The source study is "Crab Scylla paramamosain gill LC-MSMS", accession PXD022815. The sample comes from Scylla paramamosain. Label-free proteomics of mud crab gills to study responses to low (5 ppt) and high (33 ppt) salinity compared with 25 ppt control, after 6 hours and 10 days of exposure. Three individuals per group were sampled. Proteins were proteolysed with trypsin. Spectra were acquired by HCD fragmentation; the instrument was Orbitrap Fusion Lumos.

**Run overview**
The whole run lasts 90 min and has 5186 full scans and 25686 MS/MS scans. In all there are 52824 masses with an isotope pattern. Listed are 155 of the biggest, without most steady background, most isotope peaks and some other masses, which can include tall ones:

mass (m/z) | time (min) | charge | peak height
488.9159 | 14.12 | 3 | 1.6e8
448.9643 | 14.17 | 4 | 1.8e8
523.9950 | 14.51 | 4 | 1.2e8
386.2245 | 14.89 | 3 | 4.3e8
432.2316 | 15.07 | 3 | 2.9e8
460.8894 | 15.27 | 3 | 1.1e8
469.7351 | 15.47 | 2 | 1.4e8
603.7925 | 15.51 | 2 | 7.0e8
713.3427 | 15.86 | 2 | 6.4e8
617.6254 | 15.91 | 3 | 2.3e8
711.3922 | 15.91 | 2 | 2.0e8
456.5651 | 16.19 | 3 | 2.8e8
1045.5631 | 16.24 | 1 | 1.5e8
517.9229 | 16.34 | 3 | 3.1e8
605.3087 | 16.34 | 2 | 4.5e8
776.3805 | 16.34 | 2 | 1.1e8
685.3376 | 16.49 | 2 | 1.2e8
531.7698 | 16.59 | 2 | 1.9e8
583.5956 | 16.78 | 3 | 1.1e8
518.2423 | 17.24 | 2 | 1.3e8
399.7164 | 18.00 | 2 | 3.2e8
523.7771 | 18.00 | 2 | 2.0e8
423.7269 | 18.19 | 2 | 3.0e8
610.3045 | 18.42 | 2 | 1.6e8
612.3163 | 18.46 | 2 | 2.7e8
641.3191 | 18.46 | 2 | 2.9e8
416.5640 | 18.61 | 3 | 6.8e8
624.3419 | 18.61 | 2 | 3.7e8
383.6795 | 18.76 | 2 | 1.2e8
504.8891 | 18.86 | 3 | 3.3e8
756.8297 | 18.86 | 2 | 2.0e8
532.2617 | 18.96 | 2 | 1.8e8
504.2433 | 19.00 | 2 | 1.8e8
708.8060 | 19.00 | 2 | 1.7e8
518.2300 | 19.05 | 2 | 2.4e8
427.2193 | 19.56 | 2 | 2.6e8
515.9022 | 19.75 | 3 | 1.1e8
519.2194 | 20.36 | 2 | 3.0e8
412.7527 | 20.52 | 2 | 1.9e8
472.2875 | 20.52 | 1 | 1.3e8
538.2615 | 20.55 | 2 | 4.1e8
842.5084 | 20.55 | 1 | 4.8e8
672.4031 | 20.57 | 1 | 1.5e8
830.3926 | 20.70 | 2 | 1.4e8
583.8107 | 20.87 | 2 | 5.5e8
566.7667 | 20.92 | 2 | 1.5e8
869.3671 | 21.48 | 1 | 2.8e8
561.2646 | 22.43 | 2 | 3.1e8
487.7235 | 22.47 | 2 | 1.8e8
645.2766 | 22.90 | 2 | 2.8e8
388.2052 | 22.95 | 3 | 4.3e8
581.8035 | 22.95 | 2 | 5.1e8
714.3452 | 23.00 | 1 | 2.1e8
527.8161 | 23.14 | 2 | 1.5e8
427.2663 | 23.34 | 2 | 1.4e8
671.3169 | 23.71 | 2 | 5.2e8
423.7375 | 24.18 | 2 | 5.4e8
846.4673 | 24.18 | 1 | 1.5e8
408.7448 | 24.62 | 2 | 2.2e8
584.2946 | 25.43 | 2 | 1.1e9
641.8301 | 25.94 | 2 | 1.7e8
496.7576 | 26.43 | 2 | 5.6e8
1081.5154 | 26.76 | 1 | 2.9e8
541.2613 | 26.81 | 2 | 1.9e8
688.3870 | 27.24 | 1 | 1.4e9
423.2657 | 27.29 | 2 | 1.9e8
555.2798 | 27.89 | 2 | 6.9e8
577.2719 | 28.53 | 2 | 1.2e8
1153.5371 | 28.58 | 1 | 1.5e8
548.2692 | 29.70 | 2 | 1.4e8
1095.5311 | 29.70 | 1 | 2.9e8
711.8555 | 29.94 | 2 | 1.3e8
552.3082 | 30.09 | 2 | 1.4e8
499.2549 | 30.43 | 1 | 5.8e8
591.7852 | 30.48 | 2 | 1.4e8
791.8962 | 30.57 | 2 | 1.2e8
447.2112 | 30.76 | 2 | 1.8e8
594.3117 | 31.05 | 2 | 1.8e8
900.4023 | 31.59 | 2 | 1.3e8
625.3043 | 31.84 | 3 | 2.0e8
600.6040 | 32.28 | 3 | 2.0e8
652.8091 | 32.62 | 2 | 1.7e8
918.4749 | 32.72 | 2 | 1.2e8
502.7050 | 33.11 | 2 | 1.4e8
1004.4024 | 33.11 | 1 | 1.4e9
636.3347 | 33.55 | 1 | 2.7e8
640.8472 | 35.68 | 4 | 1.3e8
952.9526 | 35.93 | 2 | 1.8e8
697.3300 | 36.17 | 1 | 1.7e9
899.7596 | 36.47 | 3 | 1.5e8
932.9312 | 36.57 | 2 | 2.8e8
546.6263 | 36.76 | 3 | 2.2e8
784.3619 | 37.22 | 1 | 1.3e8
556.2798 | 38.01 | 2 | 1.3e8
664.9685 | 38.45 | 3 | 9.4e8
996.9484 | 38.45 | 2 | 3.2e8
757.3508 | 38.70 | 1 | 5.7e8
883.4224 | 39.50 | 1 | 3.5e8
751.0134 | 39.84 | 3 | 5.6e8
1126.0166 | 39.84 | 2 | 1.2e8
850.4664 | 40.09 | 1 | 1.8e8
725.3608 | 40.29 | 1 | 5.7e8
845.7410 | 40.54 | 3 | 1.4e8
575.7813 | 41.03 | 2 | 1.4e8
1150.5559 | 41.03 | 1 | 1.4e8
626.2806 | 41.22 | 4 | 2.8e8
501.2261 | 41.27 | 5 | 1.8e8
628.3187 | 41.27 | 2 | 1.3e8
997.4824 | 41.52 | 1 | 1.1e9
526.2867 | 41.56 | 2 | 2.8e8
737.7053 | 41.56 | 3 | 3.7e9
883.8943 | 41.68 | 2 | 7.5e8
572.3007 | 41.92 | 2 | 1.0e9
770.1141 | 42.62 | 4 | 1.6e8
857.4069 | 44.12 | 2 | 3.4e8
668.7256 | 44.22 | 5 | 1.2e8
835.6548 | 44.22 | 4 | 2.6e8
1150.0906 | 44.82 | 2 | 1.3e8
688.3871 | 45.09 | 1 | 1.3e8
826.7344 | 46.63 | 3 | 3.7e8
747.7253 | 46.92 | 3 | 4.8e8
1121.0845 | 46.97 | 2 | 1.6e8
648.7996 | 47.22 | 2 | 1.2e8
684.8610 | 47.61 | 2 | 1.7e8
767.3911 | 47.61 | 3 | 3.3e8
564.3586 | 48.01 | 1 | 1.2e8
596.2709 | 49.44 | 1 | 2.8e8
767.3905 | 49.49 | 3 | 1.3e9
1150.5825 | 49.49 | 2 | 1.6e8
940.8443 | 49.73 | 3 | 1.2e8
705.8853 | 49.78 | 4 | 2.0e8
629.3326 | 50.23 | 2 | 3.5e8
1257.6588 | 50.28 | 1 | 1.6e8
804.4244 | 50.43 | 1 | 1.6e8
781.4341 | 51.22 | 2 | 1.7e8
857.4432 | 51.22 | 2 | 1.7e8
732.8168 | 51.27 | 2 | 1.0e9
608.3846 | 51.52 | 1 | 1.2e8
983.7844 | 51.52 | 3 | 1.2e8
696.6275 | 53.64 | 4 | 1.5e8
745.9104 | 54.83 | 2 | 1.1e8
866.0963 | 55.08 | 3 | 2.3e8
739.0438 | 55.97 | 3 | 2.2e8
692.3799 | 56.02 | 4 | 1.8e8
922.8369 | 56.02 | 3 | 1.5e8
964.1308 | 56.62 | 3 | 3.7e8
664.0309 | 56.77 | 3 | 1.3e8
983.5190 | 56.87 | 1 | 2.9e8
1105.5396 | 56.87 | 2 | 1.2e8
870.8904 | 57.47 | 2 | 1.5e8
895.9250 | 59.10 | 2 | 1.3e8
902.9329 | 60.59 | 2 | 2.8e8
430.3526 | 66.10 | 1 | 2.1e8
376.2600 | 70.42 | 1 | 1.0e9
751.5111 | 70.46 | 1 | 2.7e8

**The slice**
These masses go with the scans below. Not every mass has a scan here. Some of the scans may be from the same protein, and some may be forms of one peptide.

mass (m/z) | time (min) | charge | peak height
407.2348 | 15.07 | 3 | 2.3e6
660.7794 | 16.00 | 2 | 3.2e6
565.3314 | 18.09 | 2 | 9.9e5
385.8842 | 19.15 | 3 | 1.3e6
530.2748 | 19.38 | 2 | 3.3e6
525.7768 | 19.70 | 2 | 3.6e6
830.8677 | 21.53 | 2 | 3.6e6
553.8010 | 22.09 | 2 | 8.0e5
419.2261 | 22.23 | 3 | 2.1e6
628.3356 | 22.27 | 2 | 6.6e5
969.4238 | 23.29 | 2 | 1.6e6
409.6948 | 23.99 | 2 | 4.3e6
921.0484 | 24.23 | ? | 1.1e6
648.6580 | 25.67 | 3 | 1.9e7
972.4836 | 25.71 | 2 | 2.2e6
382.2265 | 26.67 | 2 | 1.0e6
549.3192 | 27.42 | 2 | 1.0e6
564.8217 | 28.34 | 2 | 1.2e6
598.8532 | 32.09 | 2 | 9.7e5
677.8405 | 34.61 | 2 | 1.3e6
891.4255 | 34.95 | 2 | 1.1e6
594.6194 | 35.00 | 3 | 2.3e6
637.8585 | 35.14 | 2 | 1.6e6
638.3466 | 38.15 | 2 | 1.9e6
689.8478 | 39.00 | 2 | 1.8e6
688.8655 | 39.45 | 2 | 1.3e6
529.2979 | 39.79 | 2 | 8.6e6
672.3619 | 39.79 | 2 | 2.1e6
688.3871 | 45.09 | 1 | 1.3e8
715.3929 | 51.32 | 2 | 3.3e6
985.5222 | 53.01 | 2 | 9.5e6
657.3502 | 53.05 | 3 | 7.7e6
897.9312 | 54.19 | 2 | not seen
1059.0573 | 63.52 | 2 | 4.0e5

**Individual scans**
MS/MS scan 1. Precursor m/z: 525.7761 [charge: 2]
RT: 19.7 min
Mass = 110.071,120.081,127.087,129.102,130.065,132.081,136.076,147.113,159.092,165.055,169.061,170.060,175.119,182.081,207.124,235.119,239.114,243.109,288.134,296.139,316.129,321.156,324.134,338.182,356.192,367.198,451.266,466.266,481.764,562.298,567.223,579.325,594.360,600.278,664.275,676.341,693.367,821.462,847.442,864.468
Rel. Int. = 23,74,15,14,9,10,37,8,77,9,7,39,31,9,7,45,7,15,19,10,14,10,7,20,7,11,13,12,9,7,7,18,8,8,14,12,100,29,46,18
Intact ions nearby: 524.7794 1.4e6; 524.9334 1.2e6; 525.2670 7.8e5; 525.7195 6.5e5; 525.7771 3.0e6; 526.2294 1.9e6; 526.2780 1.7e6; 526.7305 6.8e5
Proposed peptides:
- WK[Carbamyl]NQIYR 90%
Peak assignments: immonium Y 136.08, immonium W 159.09, y1 175.12, internal NQ 243.11, y2-17 321.16, y2 338.18, internal NQI 356.19, y3 451.27, y4-17 562.30, y4 579.33, y5-17 676.34, y5 693.37, y6-17 847.44, y6 864.47

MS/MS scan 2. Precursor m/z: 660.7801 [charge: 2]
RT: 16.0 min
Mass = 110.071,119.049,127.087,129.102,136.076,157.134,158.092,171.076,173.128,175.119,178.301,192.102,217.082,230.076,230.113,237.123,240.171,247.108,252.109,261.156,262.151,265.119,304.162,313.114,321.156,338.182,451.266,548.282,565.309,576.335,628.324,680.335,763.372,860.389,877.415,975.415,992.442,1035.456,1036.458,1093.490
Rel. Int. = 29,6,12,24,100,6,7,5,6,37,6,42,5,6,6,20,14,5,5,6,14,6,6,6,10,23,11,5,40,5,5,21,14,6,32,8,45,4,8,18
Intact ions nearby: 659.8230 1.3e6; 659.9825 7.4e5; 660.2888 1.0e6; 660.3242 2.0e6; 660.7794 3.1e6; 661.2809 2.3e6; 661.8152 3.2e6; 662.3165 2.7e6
Proposed peptides:
- YTDNM[Oxidation]DNIYR 99%
Peak assignments: immonium Y 136.08, y1-17 158.09, y1 175.12, internal TD 217.08, internal DN 230.08, a2 237.12, b2-18 247.11, b2 265.12, y2-17 321.16, y2 338.18, y3 451.27, y4-17 548.28, y4 565.31, y5 680.34, y6-64 763.37, y7-64 877.42, y8-64 992.44, y9-64 1093.49

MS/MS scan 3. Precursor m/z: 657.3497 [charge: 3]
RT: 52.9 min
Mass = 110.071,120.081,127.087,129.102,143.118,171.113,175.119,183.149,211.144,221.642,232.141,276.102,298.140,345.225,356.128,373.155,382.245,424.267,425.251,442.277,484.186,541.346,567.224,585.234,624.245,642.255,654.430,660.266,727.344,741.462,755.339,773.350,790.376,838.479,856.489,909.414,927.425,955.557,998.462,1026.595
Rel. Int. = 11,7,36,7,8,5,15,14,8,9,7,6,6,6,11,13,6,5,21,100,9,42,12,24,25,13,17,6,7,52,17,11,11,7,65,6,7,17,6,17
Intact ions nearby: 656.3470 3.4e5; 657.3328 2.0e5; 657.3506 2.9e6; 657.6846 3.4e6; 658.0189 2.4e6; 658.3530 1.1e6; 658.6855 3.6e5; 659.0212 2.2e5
Proposed peptides: no peptide assigned

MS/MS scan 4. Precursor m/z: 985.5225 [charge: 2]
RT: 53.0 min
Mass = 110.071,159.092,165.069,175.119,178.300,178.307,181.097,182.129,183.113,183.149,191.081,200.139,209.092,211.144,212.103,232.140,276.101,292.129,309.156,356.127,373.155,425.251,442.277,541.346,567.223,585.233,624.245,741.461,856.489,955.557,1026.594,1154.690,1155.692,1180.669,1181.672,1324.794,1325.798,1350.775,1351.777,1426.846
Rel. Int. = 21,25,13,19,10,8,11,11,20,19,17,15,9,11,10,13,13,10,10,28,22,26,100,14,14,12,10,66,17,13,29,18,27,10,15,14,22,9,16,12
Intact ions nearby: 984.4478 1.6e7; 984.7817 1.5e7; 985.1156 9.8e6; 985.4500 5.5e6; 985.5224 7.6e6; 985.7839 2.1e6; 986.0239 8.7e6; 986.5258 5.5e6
Proposed peptides: no peptide assigned

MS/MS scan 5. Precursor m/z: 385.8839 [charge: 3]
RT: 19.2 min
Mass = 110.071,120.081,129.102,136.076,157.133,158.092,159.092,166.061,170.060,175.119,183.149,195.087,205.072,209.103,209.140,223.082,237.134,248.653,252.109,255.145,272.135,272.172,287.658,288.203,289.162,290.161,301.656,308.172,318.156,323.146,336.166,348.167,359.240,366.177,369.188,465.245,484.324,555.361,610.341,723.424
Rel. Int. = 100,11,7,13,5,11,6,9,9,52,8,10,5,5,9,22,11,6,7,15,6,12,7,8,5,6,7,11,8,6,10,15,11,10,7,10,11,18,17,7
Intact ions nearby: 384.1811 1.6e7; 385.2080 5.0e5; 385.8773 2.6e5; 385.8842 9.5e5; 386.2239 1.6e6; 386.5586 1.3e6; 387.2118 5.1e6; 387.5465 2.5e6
Proposed peptides:
- [Formyl]-HGLPLGGHAIR 85%
Peak assignments: immonium H 110.07, y1-17 158.09, b1 166.06, y1 175.12, a2 195.09, b2-18 205.07, internal HA 209.10, b2 223.08, y4(2+) 248.65, internal GGH 252.11, y2 288.20, a3 308.17, b3-18 318.16, internal GGHA 323.15, b3 336.17, y3 359.24, y6 610.34, y7 723.42

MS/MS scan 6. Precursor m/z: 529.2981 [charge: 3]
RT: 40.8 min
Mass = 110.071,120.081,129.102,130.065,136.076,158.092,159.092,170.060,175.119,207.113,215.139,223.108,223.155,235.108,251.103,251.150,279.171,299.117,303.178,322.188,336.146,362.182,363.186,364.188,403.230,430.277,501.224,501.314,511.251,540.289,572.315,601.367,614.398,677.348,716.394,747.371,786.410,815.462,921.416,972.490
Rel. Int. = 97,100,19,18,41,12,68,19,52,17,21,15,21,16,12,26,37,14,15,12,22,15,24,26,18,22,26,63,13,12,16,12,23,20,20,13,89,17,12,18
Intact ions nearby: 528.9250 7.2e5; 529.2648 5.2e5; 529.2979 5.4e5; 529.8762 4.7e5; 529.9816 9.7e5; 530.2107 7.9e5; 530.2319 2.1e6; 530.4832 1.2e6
Proposed peptides:
- RVAASSVDWLAIAAR 90%
Peak assignments: b2-17(2+) 120.08, y1-17 158.09, immonium W 159.09, y1 175.12, y4 430.28, y5 501.31, b6 572.32, y6 614.40, b8 786.41, b9 972.49

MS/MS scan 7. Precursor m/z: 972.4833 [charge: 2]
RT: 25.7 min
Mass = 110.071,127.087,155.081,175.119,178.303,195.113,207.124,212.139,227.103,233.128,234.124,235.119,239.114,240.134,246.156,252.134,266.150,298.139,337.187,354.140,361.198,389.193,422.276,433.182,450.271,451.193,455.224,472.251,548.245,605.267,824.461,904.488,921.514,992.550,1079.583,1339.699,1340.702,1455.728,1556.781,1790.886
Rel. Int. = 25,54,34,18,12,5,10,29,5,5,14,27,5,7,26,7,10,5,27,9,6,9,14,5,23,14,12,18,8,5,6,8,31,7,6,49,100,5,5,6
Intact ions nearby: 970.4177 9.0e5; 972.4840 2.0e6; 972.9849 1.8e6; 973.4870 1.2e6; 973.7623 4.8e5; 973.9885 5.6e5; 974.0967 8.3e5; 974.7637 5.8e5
Proposed peptides:
- GPPHTDPYSAPPAALPEAR 99%
Peak assignments: immonium H 110.07, a2 127.09, b2 155.08, y1 175.12, internal PP 195.11, internal PH-28 207.12, internal PE 227.10, b3-18 234.12, internal PH 235.12, internal HT 239.11, internal PAA 240.13, y2 246.16, b3 252.13, internal APP 266.15, internal PEA 298.14, internal APPA 337.19, internal HTD 354.14, a4 361.20, b4 389.19, internal PPAAL 450.27, internal PHTD 451.19, y4-17 455.22, y4 472.25, internal PPHTD 548.25, b6 605.27, y8 824.46, y9-17 904.49, y9 921.51, y10 992.55, y11 1079.58, y13 1339.70

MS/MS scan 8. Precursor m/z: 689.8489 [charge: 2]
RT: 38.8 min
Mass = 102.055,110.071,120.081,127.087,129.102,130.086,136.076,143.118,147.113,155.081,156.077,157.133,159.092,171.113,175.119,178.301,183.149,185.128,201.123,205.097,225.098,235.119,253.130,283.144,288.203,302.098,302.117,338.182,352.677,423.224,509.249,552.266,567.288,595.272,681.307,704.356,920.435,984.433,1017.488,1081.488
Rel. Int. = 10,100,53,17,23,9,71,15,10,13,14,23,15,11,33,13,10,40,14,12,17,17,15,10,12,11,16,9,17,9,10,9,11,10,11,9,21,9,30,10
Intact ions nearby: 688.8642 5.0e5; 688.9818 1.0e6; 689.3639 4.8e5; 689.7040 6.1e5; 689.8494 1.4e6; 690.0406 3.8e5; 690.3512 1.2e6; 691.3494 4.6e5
Proposed peptides:
- IAIPGM[Oxidation]VEEFEK 99%
Peak assignments: immonium E 102.06, immonium F 120.08, y1-18 129.10, y1-17 130.09, y1 147.11, a2 157.13, b2 185.13, internal PGM[Oxidation] 302.12, y3 423.22, y4 552.27, y5 681.31, y8-64 920.44, y8 984.43, y9-64 1017.49, y9 1081.49

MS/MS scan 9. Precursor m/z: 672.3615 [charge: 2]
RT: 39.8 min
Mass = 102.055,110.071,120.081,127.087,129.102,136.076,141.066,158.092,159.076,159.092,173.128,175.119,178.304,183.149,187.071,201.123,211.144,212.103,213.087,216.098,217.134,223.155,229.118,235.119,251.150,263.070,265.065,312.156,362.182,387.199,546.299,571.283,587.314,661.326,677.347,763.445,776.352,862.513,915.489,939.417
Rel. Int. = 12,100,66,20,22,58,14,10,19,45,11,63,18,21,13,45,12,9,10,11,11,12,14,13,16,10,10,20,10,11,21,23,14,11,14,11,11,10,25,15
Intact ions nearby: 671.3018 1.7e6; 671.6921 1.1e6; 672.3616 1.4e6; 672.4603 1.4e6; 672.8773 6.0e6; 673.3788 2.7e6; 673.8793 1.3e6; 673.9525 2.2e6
Proposed peptides:
- DLTVNTITVPDR 80%
Peak assignments: y1-17 158.09, y1 175.12, a2 201.12, b2 229.12, b3-18 312.16, y3 387.20, y5 587.31, y8 915.49

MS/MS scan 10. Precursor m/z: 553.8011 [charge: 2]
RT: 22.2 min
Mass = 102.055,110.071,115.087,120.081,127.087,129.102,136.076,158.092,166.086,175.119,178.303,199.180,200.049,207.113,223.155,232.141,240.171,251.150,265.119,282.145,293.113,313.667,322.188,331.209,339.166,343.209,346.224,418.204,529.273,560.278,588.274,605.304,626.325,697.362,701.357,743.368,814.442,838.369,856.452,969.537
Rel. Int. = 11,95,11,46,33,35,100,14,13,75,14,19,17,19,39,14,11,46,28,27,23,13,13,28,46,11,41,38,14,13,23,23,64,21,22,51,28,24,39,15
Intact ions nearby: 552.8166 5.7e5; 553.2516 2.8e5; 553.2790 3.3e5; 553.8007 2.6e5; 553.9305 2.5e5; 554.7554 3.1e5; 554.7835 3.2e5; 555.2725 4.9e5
Proposed peptides:
- HLLPIDGEGR 99%
Peak assignments: immonium E 102.06, immonium H 110.07, y1-17 158.09, y1 175.12, a2 223.16, y2 232.14, b2 251.15, b3-18 346.22, y4 418.20, y7 743.37, y8 856.45, y9 969.54

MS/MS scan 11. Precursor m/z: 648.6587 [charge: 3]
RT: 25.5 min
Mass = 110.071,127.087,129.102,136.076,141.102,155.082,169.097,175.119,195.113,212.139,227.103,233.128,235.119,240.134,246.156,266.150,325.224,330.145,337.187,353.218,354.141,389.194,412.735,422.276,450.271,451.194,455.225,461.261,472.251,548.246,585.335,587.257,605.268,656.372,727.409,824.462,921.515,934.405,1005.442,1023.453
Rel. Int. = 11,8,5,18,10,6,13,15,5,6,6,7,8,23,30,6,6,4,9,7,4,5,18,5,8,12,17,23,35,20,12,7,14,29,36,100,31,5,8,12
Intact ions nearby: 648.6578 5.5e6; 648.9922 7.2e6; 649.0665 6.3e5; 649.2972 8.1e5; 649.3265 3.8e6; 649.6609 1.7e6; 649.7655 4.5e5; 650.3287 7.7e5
Same neutral mass as scan 7, in a different charge state and at about the same time. Recurring here: scan 7's b2, b4, b6, y1, y2, y4, y8 and y9.
Proposed peptides:
- GPPHTDPYSAPPAALPEAR 99%
Peak assignments: immonium H 110.07, a2 127.09, immonium Y 136.08, internal AP-28 141.10, b2 155.08, internal AP 169.10, y1 175.12, internal PP 195.11, internal PE 227.10, internal PH 235.12, internal PAA 240.13, y2 246.16, internal APP 266.15, internal APPA 337.19, internal PAAL 353.22, internal HTD 354.14, b4 389.19, y8(2+) 412.74, internal PPAAL 450.27, internal PHTD 451.19, y4-17 455.23, y9(2+) 461.26, y4 472.25, internal PPHTD 548.25, y5 585.34, b6-18 587.26, b6 605.27, y6 656.37, y7 727.41, y8 824.46, y9 921.52, b9-18 934.41, b10-18 1005.44, b10 1023.45

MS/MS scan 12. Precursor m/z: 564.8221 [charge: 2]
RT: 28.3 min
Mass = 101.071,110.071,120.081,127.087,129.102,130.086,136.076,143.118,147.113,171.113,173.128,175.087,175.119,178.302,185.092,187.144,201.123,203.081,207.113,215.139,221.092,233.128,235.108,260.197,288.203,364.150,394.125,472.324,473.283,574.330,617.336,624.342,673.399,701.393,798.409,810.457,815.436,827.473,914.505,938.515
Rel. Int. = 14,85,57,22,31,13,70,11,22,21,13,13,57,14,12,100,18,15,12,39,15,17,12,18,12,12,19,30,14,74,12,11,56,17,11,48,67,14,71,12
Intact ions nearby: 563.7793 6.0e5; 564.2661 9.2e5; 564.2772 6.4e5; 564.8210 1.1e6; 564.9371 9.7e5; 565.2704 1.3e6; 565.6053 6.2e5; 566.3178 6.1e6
Proposed peptides:
- TLVNNDALLR 99%
Peak assignments: y1 175.12, a2 187.14, b2 215.14, y2 288.20, y4 472.32, y6 701.39, y7-17 798.41, y7 815.44, y8 914.51

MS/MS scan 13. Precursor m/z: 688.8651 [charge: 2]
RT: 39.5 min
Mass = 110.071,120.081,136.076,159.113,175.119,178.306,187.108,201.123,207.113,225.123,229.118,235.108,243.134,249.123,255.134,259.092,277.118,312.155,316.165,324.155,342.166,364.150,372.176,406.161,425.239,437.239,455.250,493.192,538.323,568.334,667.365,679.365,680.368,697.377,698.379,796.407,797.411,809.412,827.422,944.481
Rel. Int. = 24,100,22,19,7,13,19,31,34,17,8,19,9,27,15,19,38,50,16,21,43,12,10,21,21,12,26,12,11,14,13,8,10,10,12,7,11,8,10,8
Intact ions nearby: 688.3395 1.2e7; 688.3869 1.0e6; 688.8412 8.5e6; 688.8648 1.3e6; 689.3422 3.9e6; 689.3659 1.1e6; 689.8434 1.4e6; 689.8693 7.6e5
Proposed peptides:
- DLTSETVANSLVK 60%
Peak assignments: a2 201.12, b2 229.12, b3-18 312.16

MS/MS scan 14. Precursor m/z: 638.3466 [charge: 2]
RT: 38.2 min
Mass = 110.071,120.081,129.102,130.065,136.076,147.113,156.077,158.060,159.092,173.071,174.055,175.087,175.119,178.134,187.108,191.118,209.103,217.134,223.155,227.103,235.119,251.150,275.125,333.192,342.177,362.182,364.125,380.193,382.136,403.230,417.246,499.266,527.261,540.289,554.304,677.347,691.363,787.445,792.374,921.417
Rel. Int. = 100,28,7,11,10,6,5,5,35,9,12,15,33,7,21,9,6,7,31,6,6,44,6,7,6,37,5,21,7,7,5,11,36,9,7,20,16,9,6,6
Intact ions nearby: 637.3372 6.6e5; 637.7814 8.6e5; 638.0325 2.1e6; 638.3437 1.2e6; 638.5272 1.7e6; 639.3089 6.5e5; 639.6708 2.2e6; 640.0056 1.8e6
Proposed peptides:
- AFSPEVVQALSK 60%
Peak assignments: immonium F 120.08, y1-18 129.10, y1 147.11, a2 191.12

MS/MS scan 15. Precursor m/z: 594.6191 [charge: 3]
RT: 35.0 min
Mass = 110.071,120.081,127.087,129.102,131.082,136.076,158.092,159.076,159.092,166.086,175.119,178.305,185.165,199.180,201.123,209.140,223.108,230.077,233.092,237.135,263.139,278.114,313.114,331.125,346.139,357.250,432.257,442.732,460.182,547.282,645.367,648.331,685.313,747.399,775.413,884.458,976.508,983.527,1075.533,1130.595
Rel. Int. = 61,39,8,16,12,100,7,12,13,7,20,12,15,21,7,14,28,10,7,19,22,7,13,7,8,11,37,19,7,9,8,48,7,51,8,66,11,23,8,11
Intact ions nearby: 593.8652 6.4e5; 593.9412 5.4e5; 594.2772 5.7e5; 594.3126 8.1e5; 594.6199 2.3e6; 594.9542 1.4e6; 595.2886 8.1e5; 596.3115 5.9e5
Proposed peptides:
- ASYNDTFVHVTDLSGR 99%
Peak assignments: immonium H 110.07, immonium F 120.08, a2 131.08, immonium Y 136.08, y1-17 158.09, b2 159.08, y1 175.12, internal VT 201.12, internal VH-28 209.14, internal ND 230.08, internal VH 237.14, internal YN 278.11, internal NDT-18 313.11, internal NDT 331.13, y4 432.26, y8(2+) 442.73, y5 547.28, y6 648.33, y7 747.40, y8 884.46, y9 983.53, y10 1130.60

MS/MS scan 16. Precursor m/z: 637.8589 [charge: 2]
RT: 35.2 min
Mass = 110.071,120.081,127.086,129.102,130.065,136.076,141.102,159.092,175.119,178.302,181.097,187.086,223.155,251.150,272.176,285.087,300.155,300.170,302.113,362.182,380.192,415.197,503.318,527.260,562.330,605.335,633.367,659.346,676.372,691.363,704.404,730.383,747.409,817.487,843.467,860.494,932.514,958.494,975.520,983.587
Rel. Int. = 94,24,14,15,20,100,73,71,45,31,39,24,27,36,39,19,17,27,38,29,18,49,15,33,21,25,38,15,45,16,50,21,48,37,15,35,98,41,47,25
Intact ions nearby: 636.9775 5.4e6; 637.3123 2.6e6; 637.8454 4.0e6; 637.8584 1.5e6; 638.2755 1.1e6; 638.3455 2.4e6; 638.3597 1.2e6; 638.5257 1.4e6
Proposed peptides:
- YQGPLNVVASVK 60%
Peak assignments: y1-18 129.10, immonium Y 136.08, y5 503.32, y10 983.59

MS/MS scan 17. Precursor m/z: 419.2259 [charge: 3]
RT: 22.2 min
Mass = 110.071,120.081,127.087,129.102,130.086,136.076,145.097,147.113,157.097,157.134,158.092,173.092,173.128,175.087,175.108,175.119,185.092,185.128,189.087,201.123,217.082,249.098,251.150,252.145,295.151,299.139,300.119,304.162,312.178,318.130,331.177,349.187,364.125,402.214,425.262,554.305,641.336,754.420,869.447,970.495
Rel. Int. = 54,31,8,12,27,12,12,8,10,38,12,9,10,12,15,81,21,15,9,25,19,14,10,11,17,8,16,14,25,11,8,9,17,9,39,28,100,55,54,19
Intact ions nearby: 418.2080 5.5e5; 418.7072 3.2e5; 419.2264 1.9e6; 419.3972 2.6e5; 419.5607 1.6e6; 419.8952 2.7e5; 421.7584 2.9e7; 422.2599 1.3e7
Proposed peptides:
- LATTDLSELHR 99%
Peak assignments: immonium H 110.07, internal AT-28 145.10, a2 157.13, y1-17 158.09, internal AT 173.09, internal LS-28 173.13, y1 175.12, b2 185.13, internal TD-28 189.09, internal LS 201.12, internal TD 217.08, internal LH 251.15, y2-17 295.15, internal TTD-18 300.12, y2 312.18, internal TTD 318.13, y3 425.26, y4 554.31, y5 641.34, y6 754.42, y7 869.45, y8 970.50

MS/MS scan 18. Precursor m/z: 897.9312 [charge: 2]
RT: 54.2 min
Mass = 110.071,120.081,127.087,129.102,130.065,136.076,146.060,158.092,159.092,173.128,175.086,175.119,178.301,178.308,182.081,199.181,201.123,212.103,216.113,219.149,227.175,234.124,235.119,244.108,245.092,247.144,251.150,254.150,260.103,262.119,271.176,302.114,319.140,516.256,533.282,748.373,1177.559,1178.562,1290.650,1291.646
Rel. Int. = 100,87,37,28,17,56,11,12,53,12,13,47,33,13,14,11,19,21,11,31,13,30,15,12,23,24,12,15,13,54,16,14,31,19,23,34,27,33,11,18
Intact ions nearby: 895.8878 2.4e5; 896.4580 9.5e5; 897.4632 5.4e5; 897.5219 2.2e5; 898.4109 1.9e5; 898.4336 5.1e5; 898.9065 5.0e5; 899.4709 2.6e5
Proposed peptides:
- NFGWLGGSLDSQPNFR 90%
Peak assignments: immonium F 120.08, y1-17 158.09, immonium W 159.09, internal SL-28 173.13, y1 175.12, internal SL 201.12, internal PN 212.10, a2 234.12, b2-18 244.11, b2-17 245.09, b2 262.12, b3-17 302.11, b3 319.14, y4-17 516.26, y4 533.28, y6 748.37, y11 1177.56, y11 M+1 1178.56, y12 1290.65

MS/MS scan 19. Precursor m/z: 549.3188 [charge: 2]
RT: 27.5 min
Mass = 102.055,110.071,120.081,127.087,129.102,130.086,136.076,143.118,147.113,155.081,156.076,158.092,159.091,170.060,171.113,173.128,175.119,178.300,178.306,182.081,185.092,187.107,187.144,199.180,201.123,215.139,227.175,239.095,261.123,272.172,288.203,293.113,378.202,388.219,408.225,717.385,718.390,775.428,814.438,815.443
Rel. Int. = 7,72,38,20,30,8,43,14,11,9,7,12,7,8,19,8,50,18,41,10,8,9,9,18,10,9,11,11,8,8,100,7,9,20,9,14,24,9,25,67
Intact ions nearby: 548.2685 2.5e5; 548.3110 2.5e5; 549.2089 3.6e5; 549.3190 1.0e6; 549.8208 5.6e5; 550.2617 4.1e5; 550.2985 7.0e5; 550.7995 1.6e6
Proposed peptides:
- VAIPGSVEAVR 90%
Peak assignments: immonium E 102.06, a2 143.12, y1-17 158.09, b2 171.11, y1 175.12, y7 717.39, y8 814.44

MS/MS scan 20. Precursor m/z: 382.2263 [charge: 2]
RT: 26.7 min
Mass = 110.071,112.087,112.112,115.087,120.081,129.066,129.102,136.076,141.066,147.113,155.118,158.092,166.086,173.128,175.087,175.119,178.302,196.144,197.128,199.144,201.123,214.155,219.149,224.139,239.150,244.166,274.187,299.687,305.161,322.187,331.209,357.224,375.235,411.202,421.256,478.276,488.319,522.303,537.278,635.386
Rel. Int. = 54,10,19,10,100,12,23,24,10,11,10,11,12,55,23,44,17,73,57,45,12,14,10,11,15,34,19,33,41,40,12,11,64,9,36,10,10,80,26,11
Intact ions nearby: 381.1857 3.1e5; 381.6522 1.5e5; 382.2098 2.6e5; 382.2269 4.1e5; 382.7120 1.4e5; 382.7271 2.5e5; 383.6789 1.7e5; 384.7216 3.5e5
Proposed peptides:
- GALSIFR 55%
Peak assignments: immonium R-17 112.09, immonium F 120.08, b2 129.07, y1-17 158.09, y1 175.12, a3 214.16, b3-18 224.14, y2-17 305.16, y2 322.19, y4 522.30, y5 635.39

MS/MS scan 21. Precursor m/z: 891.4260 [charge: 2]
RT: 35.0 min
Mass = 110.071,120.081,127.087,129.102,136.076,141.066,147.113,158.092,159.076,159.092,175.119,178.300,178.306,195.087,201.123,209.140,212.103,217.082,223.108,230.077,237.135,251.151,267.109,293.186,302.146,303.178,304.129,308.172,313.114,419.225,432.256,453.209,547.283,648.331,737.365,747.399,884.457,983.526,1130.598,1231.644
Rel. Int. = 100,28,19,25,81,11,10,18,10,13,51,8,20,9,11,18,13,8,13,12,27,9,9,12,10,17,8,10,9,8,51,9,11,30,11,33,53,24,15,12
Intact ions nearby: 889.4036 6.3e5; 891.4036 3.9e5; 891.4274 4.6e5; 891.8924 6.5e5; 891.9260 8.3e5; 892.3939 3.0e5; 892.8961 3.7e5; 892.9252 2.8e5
Same neutral mass as scan 15, at another charge and at about the same time. Recurring here: that scan's y1, y4, y5, y6, y7, y8, y9 and y10.
Proposed peptides:
- ASYNDTFVHVTDLSGR 99%
Peak assignments: immonium H 110.07, immonium F 120.08, immonium Y 136.08, b2-18 141.07, y1-17 158.09, b2 159.08, y1 175.12, internal VT 201.12, internal VH-28 209.14, internal DT 217.08, internal ND 230.08, internal VH 237.14, y3-17 302.15, b3-18 304.13, y4 432.26, internal HVTD 453.21, y5 547.28, y6 648.33, y7 747.40, y8 884.46, y9 983.53, y10 1130.60, y11 1231.64

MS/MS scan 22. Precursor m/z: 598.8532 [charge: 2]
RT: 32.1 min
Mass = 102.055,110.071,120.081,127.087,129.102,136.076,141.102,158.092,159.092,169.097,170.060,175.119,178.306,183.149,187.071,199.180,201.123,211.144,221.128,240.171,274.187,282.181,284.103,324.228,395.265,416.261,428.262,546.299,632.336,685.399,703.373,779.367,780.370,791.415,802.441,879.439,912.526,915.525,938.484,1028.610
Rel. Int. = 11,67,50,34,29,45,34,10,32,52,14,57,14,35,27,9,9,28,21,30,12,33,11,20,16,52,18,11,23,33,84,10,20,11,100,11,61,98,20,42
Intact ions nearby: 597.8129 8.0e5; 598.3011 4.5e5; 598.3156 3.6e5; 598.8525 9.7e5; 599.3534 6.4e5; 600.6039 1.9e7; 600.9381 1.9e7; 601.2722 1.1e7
Proposed peptides:
- APILVATDVAAR 99%
Peak assignments: a2 141.10, y1-17 158.09, b2 169.10, y1 175.12, internal PI-28 183.15, internal PI 211.14, b3 282.18, internal PIL 324.23, b4 395.27, y4 416.26, y6 632.34, y7 703.37, y8 802.44, y9 915.53, y10 1028.61

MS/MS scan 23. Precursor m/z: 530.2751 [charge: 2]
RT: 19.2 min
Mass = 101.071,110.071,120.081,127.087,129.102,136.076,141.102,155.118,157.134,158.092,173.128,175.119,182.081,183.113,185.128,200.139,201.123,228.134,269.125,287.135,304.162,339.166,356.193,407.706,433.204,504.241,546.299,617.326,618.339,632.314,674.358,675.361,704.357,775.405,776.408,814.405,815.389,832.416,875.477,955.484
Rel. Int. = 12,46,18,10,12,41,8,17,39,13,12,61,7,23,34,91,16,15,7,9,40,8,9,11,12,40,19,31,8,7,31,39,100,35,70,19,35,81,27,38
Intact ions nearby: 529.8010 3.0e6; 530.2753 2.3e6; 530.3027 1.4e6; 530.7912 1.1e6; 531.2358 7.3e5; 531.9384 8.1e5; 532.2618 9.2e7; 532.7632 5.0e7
Proposed peptides:
- NLQSLAEER 99%
Peak assignments: immonium Q 101.07, internal LA-28 157.13, y1-17 158.09, internal SL-28 173.13, y1 175.12, internal SL-18 183.11, internal LA 185.13, a2 200.14, internal SL 201.12, b2 228.13, y2-17 287.14, y2 304.16, b3-17 339.17, b3 356.19, y7-18(2+) 407.71, y3 433.20, y4 504.24, y5 617.33, y6 704.36, y7-18 814.41, y7-17 815.39, y7 832.42

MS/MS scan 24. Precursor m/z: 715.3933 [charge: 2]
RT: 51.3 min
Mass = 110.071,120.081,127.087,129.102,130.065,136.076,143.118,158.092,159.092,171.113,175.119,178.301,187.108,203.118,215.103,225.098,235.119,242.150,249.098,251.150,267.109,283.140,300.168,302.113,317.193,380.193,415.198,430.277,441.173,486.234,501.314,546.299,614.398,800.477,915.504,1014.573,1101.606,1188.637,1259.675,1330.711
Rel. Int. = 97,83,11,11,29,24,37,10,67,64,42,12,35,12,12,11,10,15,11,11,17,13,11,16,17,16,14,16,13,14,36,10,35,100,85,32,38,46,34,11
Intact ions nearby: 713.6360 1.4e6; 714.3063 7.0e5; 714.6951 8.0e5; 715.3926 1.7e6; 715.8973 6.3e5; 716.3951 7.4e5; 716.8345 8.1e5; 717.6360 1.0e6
Relative to scan 6, the neutral mass is about 156.10 Da lighter. Shared peaks include scan 6's y1, y4, y5 and y6.
Proposed peptides:
- VAASSVDWLAIAAR 99%
Peak assignments: a2 143.12, y1-17 158.09, immonium W 159.09, b2 171.11, y1 175.12, internal SV 187.11, internal VD 215.10, b3 242.15, y3-17 300.17, internal DW 302.11, y3 317.19, internal DWL 415.20, y4 430.28, internal DWLA 486.23, y5 501.31, y6 614.40, y7 800.48, y8 915.50, y9 1014.57, y10 1101.61, y11 1188.64, y12 1259.68, y13 1330.71

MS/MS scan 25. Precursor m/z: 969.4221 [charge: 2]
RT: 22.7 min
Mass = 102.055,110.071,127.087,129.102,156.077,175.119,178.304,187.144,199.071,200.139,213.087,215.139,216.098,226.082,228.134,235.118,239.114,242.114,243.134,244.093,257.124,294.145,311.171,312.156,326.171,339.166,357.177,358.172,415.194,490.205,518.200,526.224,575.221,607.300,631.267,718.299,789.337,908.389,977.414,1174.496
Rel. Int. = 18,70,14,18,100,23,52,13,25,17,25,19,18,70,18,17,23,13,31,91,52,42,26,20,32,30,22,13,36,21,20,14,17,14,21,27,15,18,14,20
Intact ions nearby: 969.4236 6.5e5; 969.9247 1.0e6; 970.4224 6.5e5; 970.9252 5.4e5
Proposed peptides:
- ENLETLGGM[Oxidation]STASSEGTTH 99%
Peak assignments: a1 102.06, immonium H 110.07, y1 156.08, internal TL-28 187.14, internal NL-28 200.14, internal TL 215.14, a2 216.10, b2-18 226.08, internal NL 228.13, y2-18 239.11, internal LE 243.13, b2 244.09, y2 257.12, b3-18 339.17, b3 357.18, y3 358.17, y4 415.19, y5-18 526.22, y6 631.27, y7 718.30, y8 789.34, y10 977.41, y13-64 1174.50

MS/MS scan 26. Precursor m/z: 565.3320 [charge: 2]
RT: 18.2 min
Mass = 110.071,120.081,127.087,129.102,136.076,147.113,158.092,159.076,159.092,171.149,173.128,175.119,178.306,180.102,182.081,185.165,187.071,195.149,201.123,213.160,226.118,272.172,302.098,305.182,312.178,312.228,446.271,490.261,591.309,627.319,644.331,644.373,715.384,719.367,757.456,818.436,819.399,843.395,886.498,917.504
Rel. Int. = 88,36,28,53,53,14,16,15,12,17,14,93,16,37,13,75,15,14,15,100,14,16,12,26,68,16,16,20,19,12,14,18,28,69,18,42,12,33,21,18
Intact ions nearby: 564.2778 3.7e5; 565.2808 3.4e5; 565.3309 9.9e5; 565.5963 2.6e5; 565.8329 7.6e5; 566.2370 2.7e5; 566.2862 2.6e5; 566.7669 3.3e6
Proposed peptides:
- VLVVGATGQTGK 99%
Peak assignments: y1-18 129.10, y1 147.11, a2 185.17, b2-18 195.15, b2 213.16, y3 305.18, b3 312.23, y5 490.26, y6 591.31, y7-18 644.33, y8 719.37, y9 818.44, y10 917.50

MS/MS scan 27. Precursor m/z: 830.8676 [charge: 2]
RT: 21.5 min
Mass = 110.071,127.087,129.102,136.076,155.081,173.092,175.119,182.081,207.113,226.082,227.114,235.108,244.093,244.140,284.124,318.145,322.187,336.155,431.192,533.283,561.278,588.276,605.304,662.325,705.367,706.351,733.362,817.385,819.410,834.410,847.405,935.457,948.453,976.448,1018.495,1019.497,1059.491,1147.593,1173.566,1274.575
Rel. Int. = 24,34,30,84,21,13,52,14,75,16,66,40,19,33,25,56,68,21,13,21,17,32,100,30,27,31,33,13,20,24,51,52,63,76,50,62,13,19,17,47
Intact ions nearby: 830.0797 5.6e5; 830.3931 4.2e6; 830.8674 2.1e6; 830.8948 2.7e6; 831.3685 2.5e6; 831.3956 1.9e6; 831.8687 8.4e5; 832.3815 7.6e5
Proposed peptides:
- SRPGYTANEM[Oxidation]NELY 99%
Peak assignments: immonium Y 136.08, y1 182.08, b2-17 227.11, b2 244.14, internal PGY 318.15, internal YTA 336.16, a5 533.28, b5 561.28, b6 662.33, a7 705.37, b7 733.36, a8 819.41, b8 847.41, a9 948.45, b9 976.45, b10-64 1059.49

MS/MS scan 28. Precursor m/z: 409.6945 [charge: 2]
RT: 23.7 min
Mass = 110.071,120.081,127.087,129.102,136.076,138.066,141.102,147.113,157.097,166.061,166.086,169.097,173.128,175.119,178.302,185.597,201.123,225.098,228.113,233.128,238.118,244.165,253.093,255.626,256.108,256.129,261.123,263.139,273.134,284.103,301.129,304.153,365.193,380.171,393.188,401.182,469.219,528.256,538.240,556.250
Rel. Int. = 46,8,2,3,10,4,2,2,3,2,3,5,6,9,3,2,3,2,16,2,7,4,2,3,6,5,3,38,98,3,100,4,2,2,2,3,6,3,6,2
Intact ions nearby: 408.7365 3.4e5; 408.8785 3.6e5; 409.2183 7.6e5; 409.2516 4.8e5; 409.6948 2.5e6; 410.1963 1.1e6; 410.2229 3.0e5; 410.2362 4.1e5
Proposed peptides:
- HYPASPF 90%
Peak assignments: immonium H 110.07, immonium F 120.08, immonium Y 136.08, internal PA-28 141.10, y1 166.09, internal PA 169.10, internal YP-28 233.13, internal PAS-18 238.12, internal PAS 256.13, internal YP 261.12, y2 263.14, a2 273.13, b2 301.13, b3-18 380.17, prec-17(2+) 401.18, b4 469.22, a5 528.26, b5-18 538.24, b5 556.25

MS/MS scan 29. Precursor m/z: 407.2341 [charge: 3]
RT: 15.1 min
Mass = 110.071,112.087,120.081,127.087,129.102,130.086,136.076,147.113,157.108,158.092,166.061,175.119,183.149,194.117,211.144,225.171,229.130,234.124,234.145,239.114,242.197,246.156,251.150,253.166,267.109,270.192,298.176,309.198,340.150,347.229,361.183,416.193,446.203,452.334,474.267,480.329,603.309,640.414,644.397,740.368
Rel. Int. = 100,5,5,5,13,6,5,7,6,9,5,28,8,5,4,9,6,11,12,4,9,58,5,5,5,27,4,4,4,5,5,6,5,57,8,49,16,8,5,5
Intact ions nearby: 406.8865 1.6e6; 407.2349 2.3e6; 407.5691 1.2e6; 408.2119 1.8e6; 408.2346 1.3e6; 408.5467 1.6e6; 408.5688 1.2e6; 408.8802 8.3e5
Proposed peptides:
- RIPLHELDAR 99%
Peak assignments: immonium H 110.07, immonium R-17 112.09, b2-17(2+) 127.09, y1-18 157.11, y1-17 158.09, y1 175.12, internal IP-28 183.15, internal IP 211.14, y2-17 229.13, internal HE-28 239.11, a2 242.20, y2 246.16, internal LH 251.15, b2-17 253.17, internal HE 267.11, b2 270.19, b5(2+) 309.20, y3 361.18, a4 452.33, y4 474.27, b4 480.33, y5 603.31, y6 740.37

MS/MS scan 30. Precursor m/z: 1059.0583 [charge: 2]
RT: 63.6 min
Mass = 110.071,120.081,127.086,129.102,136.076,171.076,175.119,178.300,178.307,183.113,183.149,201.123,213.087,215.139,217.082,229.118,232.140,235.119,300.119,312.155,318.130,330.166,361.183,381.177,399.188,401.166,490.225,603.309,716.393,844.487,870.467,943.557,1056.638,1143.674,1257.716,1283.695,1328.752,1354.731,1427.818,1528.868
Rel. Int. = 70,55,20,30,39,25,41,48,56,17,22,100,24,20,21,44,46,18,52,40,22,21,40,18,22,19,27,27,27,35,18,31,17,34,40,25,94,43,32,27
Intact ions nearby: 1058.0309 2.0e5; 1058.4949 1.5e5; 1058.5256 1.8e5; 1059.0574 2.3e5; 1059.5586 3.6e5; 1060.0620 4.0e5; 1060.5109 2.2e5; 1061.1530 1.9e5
Proposed peptides: none found

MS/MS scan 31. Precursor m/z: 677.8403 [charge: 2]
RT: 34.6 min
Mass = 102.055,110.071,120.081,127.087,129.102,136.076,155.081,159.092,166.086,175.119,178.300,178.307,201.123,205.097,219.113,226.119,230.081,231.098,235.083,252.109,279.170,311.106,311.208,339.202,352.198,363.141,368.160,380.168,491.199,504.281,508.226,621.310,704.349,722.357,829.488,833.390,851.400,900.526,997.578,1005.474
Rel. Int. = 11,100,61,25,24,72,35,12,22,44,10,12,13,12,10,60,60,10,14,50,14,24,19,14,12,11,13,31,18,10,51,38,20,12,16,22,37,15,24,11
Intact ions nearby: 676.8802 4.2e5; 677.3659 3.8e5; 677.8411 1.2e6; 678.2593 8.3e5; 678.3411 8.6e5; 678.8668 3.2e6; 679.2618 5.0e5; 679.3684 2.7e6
Proposed peptides:
- NHQQITEPGALF 99%
Peak assignments: immonium E 102.06, immonium H 110.07, immonium F 120.08, internal PG-28 127.09, internal PG 155.08, y1 166.09, internal PGA 226.12, internal TE 231.10, b2-17 235.08, b2 252.11, y2 279.17, internal PGAL 339.20, b3-17 363.14, b3 380.17, b4-17 491.20, y5 504.28, b4 508.23, b5 621.31, b6-18 704.35, b6 722.36, b7-18 833.39, b7 851.40, b9 1005.47

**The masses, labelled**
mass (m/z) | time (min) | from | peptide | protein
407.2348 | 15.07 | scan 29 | RIPLHELDAR | Mitochondrial-processing peptidase subunit beta (A0AAW0UGF3)
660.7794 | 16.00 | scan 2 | YTDNM[Oxidation]DNIYR | Globin domain-containing protein (A0AAW0UQW1)
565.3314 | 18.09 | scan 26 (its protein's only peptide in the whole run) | VLVVGATGQTGK | NAD(P)-binding domain-containing protein (A0AAW0TSE5) (rests on one peptide)
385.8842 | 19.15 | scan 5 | [Formyl]-HGLPLGGHAIR | Peptidase C1A papain C-terminal domain-containing protein (A0AAW0SYC0)
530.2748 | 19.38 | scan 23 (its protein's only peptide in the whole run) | NLQSLAEER | Ribosomal protein L15 (A0AAW0U8E5) (rests on one peptide)
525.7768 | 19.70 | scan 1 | WK[Carbamyl]NQIYR | Integrin alpha-2 domain-containing protein (A0AAW0TEJ4)
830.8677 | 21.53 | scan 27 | SRPGYTANEM[Oxidation]NELY | LIM zinc-binding domain-containing protein (A0AAW0UV98)
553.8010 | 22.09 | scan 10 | HLLPIDGEGR | Plastin-2 (A0AAW0U5A9)
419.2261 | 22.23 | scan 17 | LATTDLSELHR | Serpin domain-containing protein (A0AAW0T4Z8)
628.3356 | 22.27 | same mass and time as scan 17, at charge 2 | LATTDLSELHR | Serpin domain-containing protein (A0AAW0T4Z8)
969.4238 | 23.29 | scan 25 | ENLETLGGM[Oxidation]STASSEGTTH | Plastin-2 (A0AAW0U5A9)
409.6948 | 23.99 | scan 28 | HYPASPF | C-type lectin domain-containing protein (A0AAW0TJV0)
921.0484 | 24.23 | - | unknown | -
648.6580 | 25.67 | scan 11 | GPPHTDPYSAPPAALPEAR | C-type lectin domain-containing protein (A0AAW0TJV0)
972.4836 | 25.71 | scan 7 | GPPHTDPYSAPPAALPEAR | C-type lectin domain-containing protein (A0AAW0TJV0)
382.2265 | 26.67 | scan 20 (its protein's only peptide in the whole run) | GALSIFR (uncertain) | PDZ domain-containing protein (A0AAW0T0G1), if the peptide is right (rests on one peptide)
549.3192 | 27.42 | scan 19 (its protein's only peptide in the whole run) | VAIPGSVEAVR | Phospholysine phosphohistidine inorganic pyrophosphate phosphatase (A0AAW0UEZ4) (rests on one peptide)
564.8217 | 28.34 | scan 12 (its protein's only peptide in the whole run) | TLVNNDALLR | F-actin-capping protein subunit alpha (A0AAW0V3D4) (rests on one peptide)
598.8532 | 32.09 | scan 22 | APILVATDVAAR | a variant or close relative of RNA helicase (A0AAW0SWR5)
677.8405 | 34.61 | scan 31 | NHQQITEPGALF | Integrin alpha-2 domain-containing protein (A0AAW0TEJ4)
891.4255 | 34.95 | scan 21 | ASYNDTFVHVTDLSGR | 40S ribosomal protein S14 (A0AAW0SJN3)
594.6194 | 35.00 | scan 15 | ASYNDTFVHVTDLSGR | 40S ribosomal protein S14 (A0AAW0SJN3)
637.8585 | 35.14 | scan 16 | YQGPLNVVASVK (uncertain) | a2m, if the peptide is right
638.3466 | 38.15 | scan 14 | AFSPEVVQALSK (uncertain) | 15-hydroxyprostaglandin dehydrogenase [NAD(+)] (A0AAW0U176), if the peptide is right
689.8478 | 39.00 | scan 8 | IAIPGM[Oxidation]VEEFEK | ATP synthase subunit d, mitochondrial (A0AAW0SXV8)
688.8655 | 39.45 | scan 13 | DLTSETVANSLVK (uncertain) | 15-hydroxyprostaglandin dehydrogenase [NAD(+)] (A0AAW0U176), if the peptide is right
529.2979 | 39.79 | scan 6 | RVAASSVDWLAIAAR | ATP synthase subunit d, mitochondrial (A0AAW0SXV8)
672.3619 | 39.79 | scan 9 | DLTVNTITVPDR (uncertain) | a2m, if the peptide is right
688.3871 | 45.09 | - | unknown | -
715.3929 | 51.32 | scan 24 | VAASSVDWLAIAAR | ATP synthase subunit d, mitochondrial (A0AAW0SXV8)
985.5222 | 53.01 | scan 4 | unknown | -
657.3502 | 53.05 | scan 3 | unknown | -
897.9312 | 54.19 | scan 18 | NFGWLGGSLDSQPNFR | Integrin alpha-2 domain-containing protein (A0AAW0TEJ4)
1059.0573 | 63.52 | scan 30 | unknown | -

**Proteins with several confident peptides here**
- Scans 1, 18 and 31: 3 peptides of Integrin alpha-2 domain-containing protein (O3P69_016477, A0AAW0TEJ4). These scans cover residues 79-90, 126-141 and 154-160 of its 1068 residues.
- Scans 6, 8 and 24: 3 peptides of ATP synthase subunit d, mitochondrial (O3P69_016705, A0AAW0SXV8). These scans cover residues 5-19 and 61-72 of its 171 residues.
- Scans 7, 11 and 28: 2 peptides of C-type lectin domain-containing protein (O3P69_020088, A0AAW0TJV0). These scans cover residues 78-84 and 254-272 of its 327 residues.
- Scans 10 and 25: 2 peptides of Plastin-2 (O3P69_006362, A0AAW0U5A9). These scans cover residues 128-146 and 172-181 of its 656 residues.